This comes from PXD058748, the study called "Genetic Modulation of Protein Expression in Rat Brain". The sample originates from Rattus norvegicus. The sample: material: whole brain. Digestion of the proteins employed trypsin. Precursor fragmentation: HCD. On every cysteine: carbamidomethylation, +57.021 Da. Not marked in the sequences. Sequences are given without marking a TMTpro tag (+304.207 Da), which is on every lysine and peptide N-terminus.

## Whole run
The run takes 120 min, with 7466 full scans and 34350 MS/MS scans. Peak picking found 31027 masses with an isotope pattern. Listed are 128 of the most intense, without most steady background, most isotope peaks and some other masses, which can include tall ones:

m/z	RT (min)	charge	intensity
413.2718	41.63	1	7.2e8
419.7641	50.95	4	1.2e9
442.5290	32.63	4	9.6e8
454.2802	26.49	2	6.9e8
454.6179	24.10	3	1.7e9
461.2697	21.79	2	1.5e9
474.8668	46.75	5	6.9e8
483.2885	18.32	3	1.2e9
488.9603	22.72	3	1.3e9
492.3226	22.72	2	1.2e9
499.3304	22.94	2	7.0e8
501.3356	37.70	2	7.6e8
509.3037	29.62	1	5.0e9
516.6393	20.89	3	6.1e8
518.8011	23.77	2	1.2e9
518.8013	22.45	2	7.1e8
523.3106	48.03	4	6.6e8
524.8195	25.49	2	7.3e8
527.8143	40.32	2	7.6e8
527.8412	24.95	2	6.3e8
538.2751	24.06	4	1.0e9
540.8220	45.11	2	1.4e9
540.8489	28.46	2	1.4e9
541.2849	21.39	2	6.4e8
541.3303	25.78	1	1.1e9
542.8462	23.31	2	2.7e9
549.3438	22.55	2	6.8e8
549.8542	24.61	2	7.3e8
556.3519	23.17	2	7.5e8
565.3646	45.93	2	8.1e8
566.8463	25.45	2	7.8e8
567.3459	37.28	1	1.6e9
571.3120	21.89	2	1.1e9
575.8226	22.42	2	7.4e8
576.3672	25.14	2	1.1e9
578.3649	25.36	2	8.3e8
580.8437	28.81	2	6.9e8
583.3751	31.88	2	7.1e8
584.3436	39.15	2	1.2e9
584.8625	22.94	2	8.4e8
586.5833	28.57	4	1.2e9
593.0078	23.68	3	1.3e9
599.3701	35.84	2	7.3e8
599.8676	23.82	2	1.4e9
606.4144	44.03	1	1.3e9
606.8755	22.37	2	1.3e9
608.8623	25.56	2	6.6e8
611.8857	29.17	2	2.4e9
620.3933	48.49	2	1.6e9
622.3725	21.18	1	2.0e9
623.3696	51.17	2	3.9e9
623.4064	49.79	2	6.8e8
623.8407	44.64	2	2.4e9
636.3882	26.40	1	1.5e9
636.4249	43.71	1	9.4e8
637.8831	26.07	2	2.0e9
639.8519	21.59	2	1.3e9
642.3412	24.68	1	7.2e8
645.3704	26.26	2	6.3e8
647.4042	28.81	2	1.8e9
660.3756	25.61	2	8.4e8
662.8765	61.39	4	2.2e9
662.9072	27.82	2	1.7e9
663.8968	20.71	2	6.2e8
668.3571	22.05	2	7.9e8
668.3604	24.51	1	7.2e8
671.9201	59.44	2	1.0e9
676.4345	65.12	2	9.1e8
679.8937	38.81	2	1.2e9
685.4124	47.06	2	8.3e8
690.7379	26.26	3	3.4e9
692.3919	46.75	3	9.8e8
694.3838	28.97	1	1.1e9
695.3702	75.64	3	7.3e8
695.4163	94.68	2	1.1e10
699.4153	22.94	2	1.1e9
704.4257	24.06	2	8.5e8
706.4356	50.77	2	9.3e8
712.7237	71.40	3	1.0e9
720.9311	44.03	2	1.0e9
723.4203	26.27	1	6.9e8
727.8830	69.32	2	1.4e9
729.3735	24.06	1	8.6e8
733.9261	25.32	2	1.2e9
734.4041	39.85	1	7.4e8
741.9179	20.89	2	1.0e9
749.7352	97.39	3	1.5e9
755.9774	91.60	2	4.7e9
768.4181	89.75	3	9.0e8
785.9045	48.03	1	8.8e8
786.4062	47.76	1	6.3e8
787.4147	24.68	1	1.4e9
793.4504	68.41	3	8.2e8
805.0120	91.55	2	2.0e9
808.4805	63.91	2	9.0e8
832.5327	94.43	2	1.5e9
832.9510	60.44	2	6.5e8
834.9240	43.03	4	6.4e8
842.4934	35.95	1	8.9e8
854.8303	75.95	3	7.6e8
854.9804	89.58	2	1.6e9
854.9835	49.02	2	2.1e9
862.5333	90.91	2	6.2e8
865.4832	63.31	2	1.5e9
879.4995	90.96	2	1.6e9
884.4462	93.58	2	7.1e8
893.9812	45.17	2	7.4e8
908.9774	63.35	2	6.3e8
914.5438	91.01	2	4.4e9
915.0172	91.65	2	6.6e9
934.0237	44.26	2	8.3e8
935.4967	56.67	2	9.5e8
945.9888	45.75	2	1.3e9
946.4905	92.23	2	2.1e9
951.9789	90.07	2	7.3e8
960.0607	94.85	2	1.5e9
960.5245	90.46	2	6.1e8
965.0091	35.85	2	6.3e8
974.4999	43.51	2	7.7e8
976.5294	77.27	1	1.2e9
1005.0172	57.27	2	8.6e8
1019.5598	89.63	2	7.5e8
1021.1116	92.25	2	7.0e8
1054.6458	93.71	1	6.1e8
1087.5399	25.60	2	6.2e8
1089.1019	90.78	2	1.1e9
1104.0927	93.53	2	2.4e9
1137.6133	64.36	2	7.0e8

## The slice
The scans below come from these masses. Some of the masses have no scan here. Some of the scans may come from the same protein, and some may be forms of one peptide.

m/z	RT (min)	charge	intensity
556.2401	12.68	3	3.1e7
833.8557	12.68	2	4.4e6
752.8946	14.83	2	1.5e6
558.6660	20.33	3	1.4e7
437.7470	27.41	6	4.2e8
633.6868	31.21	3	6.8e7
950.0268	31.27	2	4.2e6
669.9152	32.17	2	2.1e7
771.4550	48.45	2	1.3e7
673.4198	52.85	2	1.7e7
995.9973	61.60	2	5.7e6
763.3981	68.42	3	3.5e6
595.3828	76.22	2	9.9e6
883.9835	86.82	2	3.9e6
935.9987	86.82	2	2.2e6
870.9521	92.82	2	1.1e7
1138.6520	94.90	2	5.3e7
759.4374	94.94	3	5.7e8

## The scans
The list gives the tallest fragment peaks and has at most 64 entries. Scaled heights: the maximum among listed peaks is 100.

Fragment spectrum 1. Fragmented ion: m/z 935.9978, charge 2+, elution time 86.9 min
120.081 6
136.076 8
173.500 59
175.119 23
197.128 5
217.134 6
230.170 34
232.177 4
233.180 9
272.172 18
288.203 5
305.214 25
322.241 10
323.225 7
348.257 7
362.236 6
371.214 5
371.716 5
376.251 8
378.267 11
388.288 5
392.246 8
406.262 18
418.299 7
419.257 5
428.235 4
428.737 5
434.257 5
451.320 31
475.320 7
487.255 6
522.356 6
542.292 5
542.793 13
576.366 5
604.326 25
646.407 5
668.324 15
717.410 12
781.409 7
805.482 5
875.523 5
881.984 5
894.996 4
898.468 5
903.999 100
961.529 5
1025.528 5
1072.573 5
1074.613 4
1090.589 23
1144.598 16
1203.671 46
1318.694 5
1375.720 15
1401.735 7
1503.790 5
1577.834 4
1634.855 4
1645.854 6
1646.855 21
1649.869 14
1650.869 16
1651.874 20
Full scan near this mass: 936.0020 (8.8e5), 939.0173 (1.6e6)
Peptide: TM[Oxidation]DLPFLETNTLR (secure)
Peaks accounted for:
prec-CH4SO++	904.00
y10	1203.67
whole tag	305.21
b3-CH4SO	604.33
y1	175.12
y9	1090.59
b1	406.26
b3	668.32
b4-CH4SO	717.41
a1	378.27
b4	781.41
y12-CH4SO	1401.74
imm(F)	120.08
int(PFLE)	487.26
y2	288.20
b6-CH4SO	961.53
y9-H2O	1072.57
b6	1025.53
y11	1318.69
b7-CH4SO	1074.61

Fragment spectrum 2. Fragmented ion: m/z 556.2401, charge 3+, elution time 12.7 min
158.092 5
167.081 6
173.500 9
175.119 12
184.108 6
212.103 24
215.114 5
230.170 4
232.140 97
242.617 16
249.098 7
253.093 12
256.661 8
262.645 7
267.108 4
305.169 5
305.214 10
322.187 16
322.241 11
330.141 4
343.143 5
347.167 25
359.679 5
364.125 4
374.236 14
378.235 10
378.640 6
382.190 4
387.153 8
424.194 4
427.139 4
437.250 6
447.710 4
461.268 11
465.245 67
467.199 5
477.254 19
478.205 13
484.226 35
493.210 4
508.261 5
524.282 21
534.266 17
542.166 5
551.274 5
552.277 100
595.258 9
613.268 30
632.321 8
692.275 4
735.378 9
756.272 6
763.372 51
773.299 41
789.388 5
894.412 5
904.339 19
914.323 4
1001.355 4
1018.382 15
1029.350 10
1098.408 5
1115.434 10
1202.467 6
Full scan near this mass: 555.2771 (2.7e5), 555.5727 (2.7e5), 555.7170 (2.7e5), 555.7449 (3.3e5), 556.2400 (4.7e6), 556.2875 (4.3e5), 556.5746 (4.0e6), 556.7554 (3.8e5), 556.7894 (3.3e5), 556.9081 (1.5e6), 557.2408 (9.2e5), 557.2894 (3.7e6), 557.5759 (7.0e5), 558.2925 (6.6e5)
Peptide: CSPNMCEHDGR (secure)
Peaks accounted for:
b2	552.28
y2	232.14
b1	465.25
b4	763.37
y6	773.30
y4	484.23
y5	613.27
y3	347.17
int(PN)	212.10
a2	524.28
y7	904.34
b2-H2O	534.27
y4++	242.62
y8	1018.38
y1	175.12
int(HD)	253.09
y9	1115.43
whole tag	305.21
y5-H2O	595.26
a4	735.38
y6++	387.15
int(EH-H2O)	249.10
a1	437.25
int(PN-CO)	184.11
y6-NH3	756.27
y6-NH3++	378.64
y10	1202.47
b5	894.41
y4-NH3	467.20
int(CEHD)	542.17
y1-NH3	158.09
y9-NH3	1098.41
int(PNM)	343.14
y2-NH3	215.11
y8-NH3	1001.36
y3-NH3	330.14
int(EH)	267.11
int(CEH)	427.14

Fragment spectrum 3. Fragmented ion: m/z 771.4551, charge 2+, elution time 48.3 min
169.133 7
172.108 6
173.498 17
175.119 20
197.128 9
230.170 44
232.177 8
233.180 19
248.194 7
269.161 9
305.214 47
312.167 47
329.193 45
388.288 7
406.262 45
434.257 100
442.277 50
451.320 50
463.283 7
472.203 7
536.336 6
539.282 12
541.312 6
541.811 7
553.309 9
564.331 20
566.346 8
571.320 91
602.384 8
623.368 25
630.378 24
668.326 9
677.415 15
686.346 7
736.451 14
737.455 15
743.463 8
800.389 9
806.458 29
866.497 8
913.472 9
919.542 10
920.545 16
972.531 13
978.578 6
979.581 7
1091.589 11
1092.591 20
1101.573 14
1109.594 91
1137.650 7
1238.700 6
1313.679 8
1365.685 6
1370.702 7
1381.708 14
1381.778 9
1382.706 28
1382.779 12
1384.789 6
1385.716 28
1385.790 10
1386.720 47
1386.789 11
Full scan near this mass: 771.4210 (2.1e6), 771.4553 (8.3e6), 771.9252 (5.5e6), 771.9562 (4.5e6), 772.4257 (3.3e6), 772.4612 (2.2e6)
Peptide: TGTLELGDK (secure)
Peaks accounted for:
y1	451.32
whole tag	305.21
b1	406.26
b5	806.46
y3	623.37
b3	564.33
b4	677.42
y4	736.45
b8	1091.59
b6	919.54
y2	566.35
y6 M+1	979.58
b2	463.28
a3	536.34
y6	978.58
Probable co-eluting peptide: EPVLNDELPGR (2+), giving y1 175.12, y3 329.19, y4 442.28, y5 571.32, b3 630.38, y6 686.35, b4 743.46, y7 800.39, y8 913.47, b6 972.53, b7 1101.57, y10 1109.59

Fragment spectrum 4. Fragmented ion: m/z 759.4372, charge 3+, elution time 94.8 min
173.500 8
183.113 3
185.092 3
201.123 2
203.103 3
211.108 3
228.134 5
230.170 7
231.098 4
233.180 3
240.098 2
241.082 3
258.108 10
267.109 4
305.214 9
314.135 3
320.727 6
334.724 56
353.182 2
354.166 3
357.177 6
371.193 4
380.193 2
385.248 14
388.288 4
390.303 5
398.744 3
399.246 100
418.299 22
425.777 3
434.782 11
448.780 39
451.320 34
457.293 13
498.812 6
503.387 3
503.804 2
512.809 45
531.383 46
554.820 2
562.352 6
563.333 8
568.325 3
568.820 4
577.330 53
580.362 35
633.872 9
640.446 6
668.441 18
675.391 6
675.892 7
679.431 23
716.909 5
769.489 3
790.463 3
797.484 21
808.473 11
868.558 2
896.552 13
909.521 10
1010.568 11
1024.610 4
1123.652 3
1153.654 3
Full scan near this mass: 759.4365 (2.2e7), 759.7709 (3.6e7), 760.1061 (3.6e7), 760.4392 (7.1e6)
Peptide: LLHEVQELTTEVEK (secure)
Peaks accounted for:
b4++	399.25
b3++	334.72
b7++	577.33
b2	531.38
b6++	512.81
b5++	448.78
y2	580.36
y1	451.32
y3	679.43
b1	418.30
b4	797.48
b3	668.44
b5	896.55
y4	808.47
y6	1010.57
y5	909.52
int(QE)	258.11
whole tag	305.21
b8++	633.87
y2-NH3	563.33
b9-H2O++ M+1	675.89
b9-H2O++	675.39
int(EVQ)	357.18
y2-H2O	562.35
a3	640.45
int(VQ)	228.13
a1	390.30
int(QEL)	371.19
b7-NH3++	568.82
int(HE)	267.11
b6	1024.61
int(TE)	231.10
b7-H2O++	568.33
int(TT-H2O)	185.09
y7	1123.65
a4	769.49
y4-H2O	790.46
int(TT)	203.10
b7	1153.65
a2	503.39
int(QE-H2O)	240.10
b6-H2O++	503.80
a5	868.56
int(QEL-H2O)	353.18
int(LHE)	380.19

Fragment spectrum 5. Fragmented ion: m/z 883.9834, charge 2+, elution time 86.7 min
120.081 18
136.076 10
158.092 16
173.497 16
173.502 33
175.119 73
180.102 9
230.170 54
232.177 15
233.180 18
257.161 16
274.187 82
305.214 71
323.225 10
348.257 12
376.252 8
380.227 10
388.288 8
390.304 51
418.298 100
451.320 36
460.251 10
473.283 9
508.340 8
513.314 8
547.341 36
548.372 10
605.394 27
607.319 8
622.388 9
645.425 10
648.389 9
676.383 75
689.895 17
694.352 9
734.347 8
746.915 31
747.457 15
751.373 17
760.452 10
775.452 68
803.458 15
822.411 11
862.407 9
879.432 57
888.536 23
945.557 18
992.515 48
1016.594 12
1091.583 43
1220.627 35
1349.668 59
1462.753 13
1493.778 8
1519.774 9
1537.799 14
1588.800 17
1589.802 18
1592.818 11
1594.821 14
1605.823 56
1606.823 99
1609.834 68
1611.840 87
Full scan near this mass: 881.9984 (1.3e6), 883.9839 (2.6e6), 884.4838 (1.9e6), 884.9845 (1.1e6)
Peptide: IEEVIGAGSFGEVR (secure)
Peaks accounted for:
b1	418.30
y2	274.19
b3	676.38
y1	175.12
whole tag	305.21
b4	775.45
y13	1349.67
y9	879.43
a1	390.30
y10	992.52
y11	1091.58
b2	547.34
y12	1220.63
b5	888.54
imm(F)	120.08
b6	945.56
y7	751.37
y1-NH3	158.09
y2-NH3	257.16
a4	747.46
b7	1016.59
y8	822.41
y4	460.25
y6	694.35
a3	648.39
y9-NH3	862.41
y5	607.32
b12	1493.78
y7-NH3	734.35

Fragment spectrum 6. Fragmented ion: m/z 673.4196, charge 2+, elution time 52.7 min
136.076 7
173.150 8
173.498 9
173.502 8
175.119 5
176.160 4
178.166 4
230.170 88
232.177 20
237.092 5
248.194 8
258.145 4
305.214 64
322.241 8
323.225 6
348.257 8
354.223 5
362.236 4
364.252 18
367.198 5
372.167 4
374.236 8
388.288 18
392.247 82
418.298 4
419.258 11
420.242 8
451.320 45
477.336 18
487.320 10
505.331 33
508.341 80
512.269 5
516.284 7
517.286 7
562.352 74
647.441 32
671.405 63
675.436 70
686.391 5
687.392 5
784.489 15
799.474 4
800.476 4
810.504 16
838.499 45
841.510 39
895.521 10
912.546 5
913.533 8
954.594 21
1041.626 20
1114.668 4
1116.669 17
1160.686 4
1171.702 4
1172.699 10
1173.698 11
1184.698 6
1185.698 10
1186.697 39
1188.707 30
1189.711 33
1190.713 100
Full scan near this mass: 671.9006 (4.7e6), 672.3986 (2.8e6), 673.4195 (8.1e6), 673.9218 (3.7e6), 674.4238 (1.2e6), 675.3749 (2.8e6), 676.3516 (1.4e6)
Peptide: SLGLYGK (secure)
Peaks accounted for:
b1	392.25
y2	508.34
b3	562.35
b4	675.44
whole tag	305.21
y3	671.41
b5	838.50
y1	451.32
y5	841.51
b2	505.33
a4	647.44
y6	954.59
a1	364.25
a2	477.34
a5	810.50
y4	784.49
b6	895.52
b2-H2O	487.32
imm(Y)	136.08

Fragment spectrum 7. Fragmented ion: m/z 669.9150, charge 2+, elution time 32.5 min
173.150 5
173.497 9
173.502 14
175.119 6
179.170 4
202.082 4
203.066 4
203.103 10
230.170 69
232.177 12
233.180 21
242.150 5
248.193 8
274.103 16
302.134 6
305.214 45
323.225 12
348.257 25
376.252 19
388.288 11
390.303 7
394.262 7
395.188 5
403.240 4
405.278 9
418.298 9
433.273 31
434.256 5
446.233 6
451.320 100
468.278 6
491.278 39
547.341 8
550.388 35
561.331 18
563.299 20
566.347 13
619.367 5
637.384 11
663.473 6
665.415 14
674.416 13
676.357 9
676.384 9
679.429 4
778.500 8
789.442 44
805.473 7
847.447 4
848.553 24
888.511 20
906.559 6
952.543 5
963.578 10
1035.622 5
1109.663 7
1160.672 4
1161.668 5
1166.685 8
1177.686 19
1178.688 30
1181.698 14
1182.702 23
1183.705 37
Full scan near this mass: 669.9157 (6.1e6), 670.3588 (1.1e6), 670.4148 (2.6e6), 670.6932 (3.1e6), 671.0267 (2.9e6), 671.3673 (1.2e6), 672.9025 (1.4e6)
Peptide: AGQVDLK (probable); else AGQVLDK (outside chance)
Peaks accounted for under the best match:
y1	451.32
whole tag	305.21
b2	433.27
a1	348.26
b6	888.51
b1	376.25
b3	561.33
y6	963.58
a2	405.28
y4	778.50
y5	906.56
y3	679.43

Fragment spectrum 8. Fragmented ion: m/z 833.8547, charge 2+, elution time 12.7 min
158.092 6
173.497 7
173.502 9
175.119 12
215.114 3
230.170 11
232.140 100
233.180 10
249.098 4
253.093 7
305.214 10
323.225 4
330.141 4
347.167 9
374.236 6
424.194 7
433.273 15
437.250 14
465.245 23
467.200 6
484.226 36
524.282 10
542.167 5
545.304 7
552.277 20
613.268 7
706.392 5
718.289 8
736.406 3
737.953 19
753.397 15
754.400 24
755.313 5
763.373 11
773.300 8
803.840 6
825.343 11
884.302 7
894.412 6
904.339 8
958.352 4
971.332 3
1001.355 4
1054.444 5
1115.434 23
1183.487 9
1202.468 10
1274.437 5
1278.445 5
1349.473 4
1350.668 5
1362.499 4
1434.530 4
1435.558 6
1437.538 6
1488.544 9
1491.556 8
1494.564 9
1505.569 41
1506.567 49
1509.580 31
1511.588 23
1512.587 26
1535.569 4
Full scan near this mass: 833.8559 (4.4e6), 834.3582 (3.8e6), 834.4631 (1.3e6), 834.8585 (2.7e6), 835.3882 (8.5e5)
The same neutral mass as scan 2, in a different charge state and at about the same time. Shared peaks include scan 2's y2, y3, y4, y5, y6, y7, y9 and y10.
Peptide: CSPNMCEHDGR (secure)
Peaks accounted for:
y2	232.14
y4	484.23
b1	465.25
y9	1115.43
b2	552.28
a1	437.25
y1	175.12
b4	763.37
prec-NH3++	825.34
y10	1202.47
a2	524.28
whole tag	305.21
b7	1183.49
y3	347.17
y6	773.30
y7	904.34
b9++	718.29
y5	613.27
int(HD)	253.09
b5	894.41
y1-NH3	158.09
y4-NH3	467.20
int(CEHD)	542.17
b6	1054.44
y8-NH3	1001.36
y3-NH3	330.14
y2-NH3	215.11

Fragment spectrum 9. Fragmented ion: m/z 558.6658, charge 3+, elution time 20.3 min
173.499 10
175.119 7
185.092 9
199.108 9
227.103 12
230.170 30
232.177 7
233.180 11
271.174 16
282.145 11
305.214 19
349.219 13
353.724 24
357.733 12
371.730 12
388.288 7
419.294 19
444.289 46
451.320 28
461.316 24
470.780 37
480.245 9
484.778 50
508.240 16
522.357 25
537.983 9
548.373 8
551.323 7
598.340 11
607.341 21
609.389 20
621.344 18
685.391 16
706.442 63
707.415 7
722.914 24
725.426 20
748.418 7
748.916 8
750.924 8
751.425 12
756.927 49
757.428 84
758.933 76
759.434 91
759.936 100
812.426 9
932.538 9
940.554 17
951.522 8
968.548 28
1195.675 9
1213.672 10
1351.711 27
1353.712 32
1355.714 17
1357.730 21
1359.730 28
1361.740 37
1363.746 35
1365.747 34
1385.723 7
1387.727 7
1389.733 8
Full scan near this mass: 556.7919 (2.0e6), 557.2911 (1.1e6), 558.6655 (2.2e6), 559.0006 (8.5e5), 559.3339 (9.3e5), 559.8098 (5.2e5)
Peptide: RPPSPEPSAK (secure)
Peaks accounted for:
y4	706.44
b6++	484.78
y1	451.32
b6	968.55
y2	522.36
b1	461.32
y4++	353.72
y9++	607.34
b4-NH3	725.43
y3	609.39
whole tag	305.21
a6	940.55
b2-NH3++	271.17
int(PPSPE)	508.24
b4++	371.73
y9-H2O++	598.34
int(PPS)	282.15
y9	1213.67
y9-H2O	1195.68
y6	932.54
b6-NH3	951.52

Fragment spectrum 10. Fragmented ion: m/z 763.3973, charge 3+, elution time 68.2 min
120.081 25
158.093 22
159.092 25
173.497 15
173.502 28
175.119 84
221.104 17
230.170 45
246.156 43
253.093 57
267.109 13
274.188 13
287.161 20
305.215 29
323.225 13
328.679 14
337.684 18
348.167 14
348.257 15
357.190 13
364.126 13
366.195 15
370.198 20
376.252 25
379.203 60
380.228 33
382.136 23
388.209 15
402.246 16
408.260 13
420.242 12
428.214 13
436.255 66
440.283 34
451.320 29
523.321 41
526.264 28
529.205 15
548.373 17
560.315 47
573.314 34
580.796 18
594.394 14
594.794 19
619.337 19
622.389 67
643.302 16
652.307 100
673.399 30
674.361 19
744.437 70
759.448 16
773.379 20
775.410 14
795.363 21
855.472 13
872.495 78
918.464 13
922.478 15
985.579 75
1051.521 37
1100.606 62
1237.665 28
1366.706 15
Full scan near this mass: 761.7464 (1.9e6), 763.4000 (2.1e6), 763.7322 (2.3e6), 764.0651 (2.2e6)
Peptide: MHTTFEHDIQALGTQVR (secure)
Peaks accounted for:
b8++	652.31
y1	175.12
y8	872.50
y9	985.58
y7	744.44
b1	436.26
y10	1100.61
b4-H2O++	379.20
int(HD)	253.09
y5	560.32
b6	1051.52
b2	573.31
y6	673.40
whole tag	305.22
y11	1237.67
b6++	526.26
imm(F)	120.08
int(EHD)	382.14
y1-NH3	158.09
b2++	287.16
b3	674.36
b7++	594.79
y11++	619.34
b3++	337.68
b8-H2O++	643.30
y3	402.25
y12	1366.71
b4++	388.21
int(FEHD)	529.21
b5	922.48
b3-H2O++	328.68
b4	775.41
y16-NH3++	918.46
int(EHD-H2O)	364.13
int(EH)	267.11
y2	274.19
int(DIQA)	428.21
a1	408.26
y8-NH3	855.47

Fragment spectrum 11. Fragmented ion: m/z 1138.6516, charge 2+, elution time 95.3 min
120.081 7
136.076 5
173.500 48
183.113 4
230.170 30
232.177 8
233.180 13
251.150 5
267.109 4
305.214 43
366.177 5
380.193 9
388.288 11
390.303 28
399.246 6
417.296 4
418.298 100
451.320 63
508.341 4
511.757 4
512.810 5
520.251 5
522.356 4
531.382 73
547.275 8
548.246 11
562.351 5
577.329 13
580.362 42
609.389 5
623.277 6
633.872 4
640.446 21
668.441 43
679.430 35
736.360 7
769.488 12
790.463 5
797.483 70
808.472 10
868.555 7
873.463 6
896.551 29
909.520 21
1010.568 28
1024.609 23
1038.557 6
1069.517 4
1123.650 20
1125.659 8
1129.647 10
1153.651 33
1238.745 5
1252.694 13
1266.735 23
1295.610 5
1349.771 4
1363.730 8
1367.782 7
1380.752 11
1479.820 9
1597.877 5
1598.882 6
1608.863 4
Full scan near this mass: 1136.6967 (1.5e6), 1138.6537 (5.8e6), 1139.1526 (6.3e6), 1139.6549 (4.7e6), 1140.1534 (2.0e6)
The same neutral mass as scan 4, at another charge and at about the same time. The peaks in common include that scan's b8++, y1, y2, y3, y4, y5, y6 and y7.
Peptide: LLHEVQELTTEVEK (secure)
Peaks accounted for:
b1	418.30
b2	531.38
b4	797.48
y1	451.32
b3	668.44
whole tag	305.21
y2	580.36
y3	679.43
b7	1153.65
b5	896.55
y6	1010.57
a1	390.30
b8	1266.74
b6	1024.61
y5	909.52
a3	640.45
y7	1123.65
b7++	577.33
y8	1252.69
a4	769.49
y9	1380.75
prec-H2O++	1129.65
y4	808.47
y10	1479.82
int(LHE)	380.19
y9-NH3	1363.73
a7	1125.66
b9	1367.78
a5	868.56
b11 M+1	1598.88
y12++	873.46
y2-H2O	562.35
int(HEV)	366.18
y4-H2O	790.46
int(LH)	251.15
b11	1597.88
a8	1238.75
y11	1608.86
b9-H2O	1349.77
int(HE)	267.11
b8++	633.87

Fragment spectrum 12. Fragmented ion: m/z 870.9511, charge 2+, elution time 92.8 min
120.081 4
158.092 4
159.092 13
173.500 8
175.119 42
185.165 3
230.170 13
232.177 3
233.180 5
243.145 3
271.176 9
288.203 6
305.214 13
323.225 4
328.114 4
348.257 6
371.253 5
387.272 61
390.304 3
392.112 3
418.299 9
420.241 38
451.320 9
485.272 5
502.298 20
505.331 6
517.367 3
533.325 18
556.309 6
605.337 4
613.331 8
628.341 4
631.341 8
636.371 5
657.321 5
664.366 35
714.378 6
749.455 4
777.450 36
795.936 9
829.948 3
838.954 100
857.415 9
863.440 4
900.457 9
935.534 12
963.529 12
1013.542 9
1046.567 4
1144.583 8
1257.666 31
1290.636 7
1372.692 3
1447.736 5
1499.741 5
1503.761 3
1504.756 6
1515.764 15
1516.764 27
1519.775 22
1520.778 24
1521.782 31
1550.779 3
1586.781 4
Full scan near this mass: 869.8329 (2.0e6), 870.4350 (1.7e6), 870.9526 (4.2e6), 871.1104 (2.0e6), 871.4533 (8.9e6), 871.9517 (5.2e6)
Peptide: DLMLWM[Oxidation]EDVIR (secure)
Peaks accounted for:
prec-CH4SO++	838.95
y3	387.27
y1	175.12
b1	420.24
b4	777.45
b3	664.37
y10-CH4SO	1257.67
y4	502.30
b2	533.33
whole tag	305.21
imm(W)	159.09
a5	935.53
b5	963.53
y7-CH4SO	900.46
y2-NH3	271.18
y8-CH4SO	1013.54
y5-H2O	613.33
y9-CH4SO	1144.58
y5	631.34
b8-CH4SO	1290.64
y2	288.20
a2	505.33
y6-CH4SO	714.38
y4-NH3	485.27
a3	636.37
a4	749.46
y1-NH3	158.09
b6-CH4SO	1046.57
int(M[Oxidation]ED)	392.11

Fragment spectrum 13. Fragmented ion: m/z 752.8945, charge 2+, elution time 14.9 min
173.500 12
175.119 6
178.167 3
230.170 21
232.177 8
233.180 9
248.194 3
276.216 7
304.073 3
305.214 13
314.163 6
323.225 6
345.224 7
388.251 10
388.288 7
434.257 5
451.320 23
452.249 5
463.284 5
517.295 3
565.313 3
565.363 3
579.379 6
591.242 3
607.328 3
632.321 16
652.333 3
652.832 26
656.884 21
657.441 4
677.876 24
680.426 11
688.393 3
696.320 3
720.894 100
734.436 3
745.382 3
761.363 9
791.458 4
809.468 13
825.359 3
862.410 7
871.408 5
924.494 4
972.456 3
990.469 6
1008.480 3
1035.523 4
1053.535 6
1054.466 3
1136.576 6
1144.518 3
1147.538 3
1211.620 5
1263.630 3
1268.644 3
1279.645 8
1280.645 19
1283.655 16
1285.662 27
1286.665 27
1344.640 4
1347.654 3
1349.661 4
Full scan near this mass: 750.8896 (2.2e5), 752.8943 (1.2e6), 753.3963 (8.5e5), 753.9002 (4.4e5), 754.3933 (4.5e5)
Peptide: M[Oxidation]EDETQK (probable)
Peaks accounted for:
prec-CH4SO++	720.89
y1	451.32
b3-CH4SO	632.32
whole tag	305.21
y4	809.47
y3	680.43
b4-CH4SO	761.36
b5-CH4SO	862.41
y2	579.38
b6-CH4SO	990.47
y6	1053.54
b1	452.25
y5	924.49
y6-H2O	1035.52
y4-H2O	791.46
b4	825.36
b3	696.32
b6	1054.47
b2-CH4SO	517.30

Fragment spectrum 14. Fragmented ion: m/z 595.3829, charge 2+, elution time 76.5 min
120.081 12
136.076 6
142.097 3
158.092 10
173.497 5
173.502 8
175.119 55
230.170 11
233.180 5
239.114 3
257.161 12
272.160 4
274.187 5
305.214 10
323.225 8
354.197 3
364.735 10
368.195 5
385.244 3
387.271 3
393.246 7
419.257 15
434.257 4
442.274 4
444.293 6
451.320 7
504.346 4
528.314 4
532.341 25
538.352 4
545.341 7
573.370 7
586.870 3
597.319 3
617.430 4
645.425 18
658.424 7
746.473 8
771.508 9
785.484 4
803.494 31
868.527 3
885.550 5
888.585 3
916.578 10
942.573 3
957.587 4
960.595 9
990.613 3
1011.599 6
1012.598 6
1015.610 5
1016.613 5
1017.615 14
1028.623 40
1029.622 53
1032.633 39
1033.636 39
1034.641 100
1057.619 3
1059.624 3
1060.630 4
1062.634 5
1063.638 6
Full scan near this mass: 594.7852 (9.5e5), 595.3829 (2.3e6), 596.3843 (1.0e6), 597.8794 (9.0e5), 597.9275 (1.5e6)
Peptide: NLLTGLVR (secure)
Peaks accounted for:
y1	175.12
b5	803.49
b2	532.34
b3	645.43
b1	419.26
y2-NH3	257.16
whole tag	305.21
b6	916.58
y1-NH3	158.09
y7	771.51
b4	746.47
y6	658.42
y5	545.34
y4	444.29
y2	274.19
a2	504.35
y5-NH3	528.31
int(LTG)	272.16
b5-H2O	785.48
a3	617.43
int(LLTG)	385.24
y3	387.27
a6	888.59
prec-NH3++	586.87

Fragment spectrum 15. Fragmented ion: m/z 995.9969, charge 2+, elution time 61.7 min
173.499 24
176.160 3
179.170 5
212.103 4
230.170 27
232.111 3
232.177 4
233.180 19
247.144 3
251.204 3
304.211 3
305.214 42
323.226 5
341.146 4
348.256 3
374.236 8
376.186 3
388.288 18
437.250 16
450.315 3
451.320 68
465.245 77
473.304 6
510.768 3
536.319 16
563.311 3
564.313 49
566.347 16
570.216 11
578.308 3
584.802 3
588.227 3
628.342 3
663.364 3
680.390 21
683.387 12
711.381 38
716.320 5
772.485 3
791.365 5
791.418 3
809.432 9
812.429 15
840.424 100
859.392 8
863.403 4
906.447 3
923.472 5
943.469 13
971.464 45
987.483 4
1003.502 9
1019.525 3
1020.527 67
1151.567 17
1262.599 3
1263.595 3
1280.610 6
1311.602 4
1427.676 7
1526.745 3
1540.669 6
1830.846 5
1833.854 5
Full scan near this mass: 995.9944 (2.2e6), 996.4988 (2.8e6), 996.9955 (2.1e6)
Peptide: CVFEMPNENDK (secure)
Peaks accounted for:
b4	840.42
b1	465.25
y1	451.32
y6	1020.53
b2	564.31
b5	971.46
whole tag	305.21
b3	711.38
y3	680.39
y7	1151.57
a1	437.25
y2	566.35
a2	536.32
a4	812.43
a5	943.47
a3	683.39
int(PNEND)	570.22
y4	809.43
y6-NH3	1003.50
y9	1427.68
b10	1540.67
y8	1280.61
y5	923.47
int(PNE)	341.15
int(PN)	212.10
b8	1311.60
prec-NH3++	987.48
int(VFE)	376.19
y6++	510.77
y10	1526.75
y4-H2O	791.42
y8-NH3	1263.60
y3-NH3	663.36
y8-H2O	1262.60
int(VF)	247.14
y5-NH3	906.45

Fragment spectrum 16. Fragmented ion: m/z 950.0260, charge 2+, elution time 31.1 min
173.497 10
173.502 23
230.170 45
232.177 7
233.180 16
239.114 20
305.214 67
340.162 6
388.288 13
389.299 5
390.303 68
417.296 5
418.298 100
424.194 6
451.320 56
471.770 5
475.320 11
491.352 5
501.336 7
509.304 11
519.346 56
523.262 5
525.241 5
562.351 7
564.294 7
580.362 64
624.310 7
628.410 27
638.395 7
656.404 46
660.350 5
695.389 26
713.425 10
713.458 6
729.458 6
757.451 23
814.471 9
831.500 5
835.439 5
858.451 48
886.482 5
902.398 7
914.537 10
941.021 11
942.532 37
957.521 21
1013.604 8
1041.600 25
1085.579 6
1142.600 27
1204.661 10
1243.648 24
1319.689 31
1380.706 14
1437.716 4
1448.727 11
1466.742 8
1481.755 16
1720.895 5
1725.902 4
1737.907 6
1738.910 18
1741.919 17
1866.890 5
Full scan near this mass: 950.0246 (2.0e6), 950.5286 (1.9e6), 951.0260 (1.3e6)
Peptide: ITHTGQVYDEK (secure)
Peaks accounted for:
b1	418.30
a1	390.30
whole tag	305.21
y2	580.36
y1	451.32
b2	519.35
y4	858.45
b3	656.40
b6	942.53
b9	1319.69
y7	1142.60
a3	628.41
y3	695.39
b7	1041.60
y8	1243.65
b4	757.45
y5	957.52
int(TH)	239.11
y10	1481.76
y9	1380.71
b10	1448.73
prec-H2O++	941.02
b8	1204.66
a6	914.54
b5	814.47
a7	1013.60
y2-H2O	562.35
b3-H2O	638.40
b2-H2O	501.34
y6	1085.58
int(THT)	340.16
a4	729.46
int(HTGQ)	424.19
b9++	660.35
b6++	471.77
a2	491.35

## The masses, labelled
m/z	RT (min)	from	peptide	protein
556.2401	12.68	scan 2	CSPNMCEHDGR	Cntnap1
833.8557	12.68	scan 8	CSPNMCEHDGR	Cntnap1
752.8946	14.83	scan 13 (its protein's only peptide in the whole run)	M[Oxidation]EDETQK	Pitpnb (rests on one peptide)
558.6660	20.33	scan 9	RPPSPEPSAK	Sptbn1
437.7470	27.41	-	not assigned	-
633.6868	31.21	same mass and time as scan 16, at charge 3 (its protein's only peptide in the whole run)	ITHTGQVYDEK	Ndufs6 (rests on one peptide)
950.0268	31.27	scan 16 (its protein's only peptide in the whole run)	ITHTGQVYDEK	Ndufs6 (rests on one peptide)
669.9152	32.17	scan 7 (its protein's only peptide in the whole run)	AGQVDLK	RCG64294 (A6KBW3) (rests on one peptide)
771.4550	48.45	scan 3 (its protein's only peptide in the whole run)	TGTLELGDK	Grip1 (rests on one peptide)
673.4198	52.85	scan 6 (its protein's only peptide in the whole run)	SLGLYGK	Atad1 (rests on one peptide)
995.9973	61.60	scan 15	CVFEMPNENDK	Vapa
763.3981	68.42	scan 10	MHTTFEHDIQALGTQVR	Sptbn1
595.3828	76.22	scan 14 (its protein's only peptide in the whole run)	NLLTGLVR	Mrpl17 (rests on one peptide)
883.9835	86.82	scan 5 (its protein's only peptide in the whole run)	IEEVIGAGSFGEVR	Ephb6 (rests on one peptide)
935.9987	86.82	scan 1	TM[Oxidation]DLPFLETNTLR	Plcg1
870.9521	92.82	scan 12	DLMLWM[Oxidation]EDVIR	Sptbn1
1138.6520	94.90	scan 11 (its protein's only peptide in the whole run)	LLHEVQELTTEVEK	Dctn2 (rests on one peptide)
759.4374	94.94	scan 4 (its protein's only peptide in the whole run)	LLHEVQELTTEVEK	Dctn2 (rests on one peptide)

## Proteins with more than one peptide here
- Scans 9, 10 and 12: 3 peptides of Spectrin beta chain (Sptbn1, A6JQC5). These scans cover residues 1845-1861, 1922-1932 and 2099-2108 of its 2363 residues.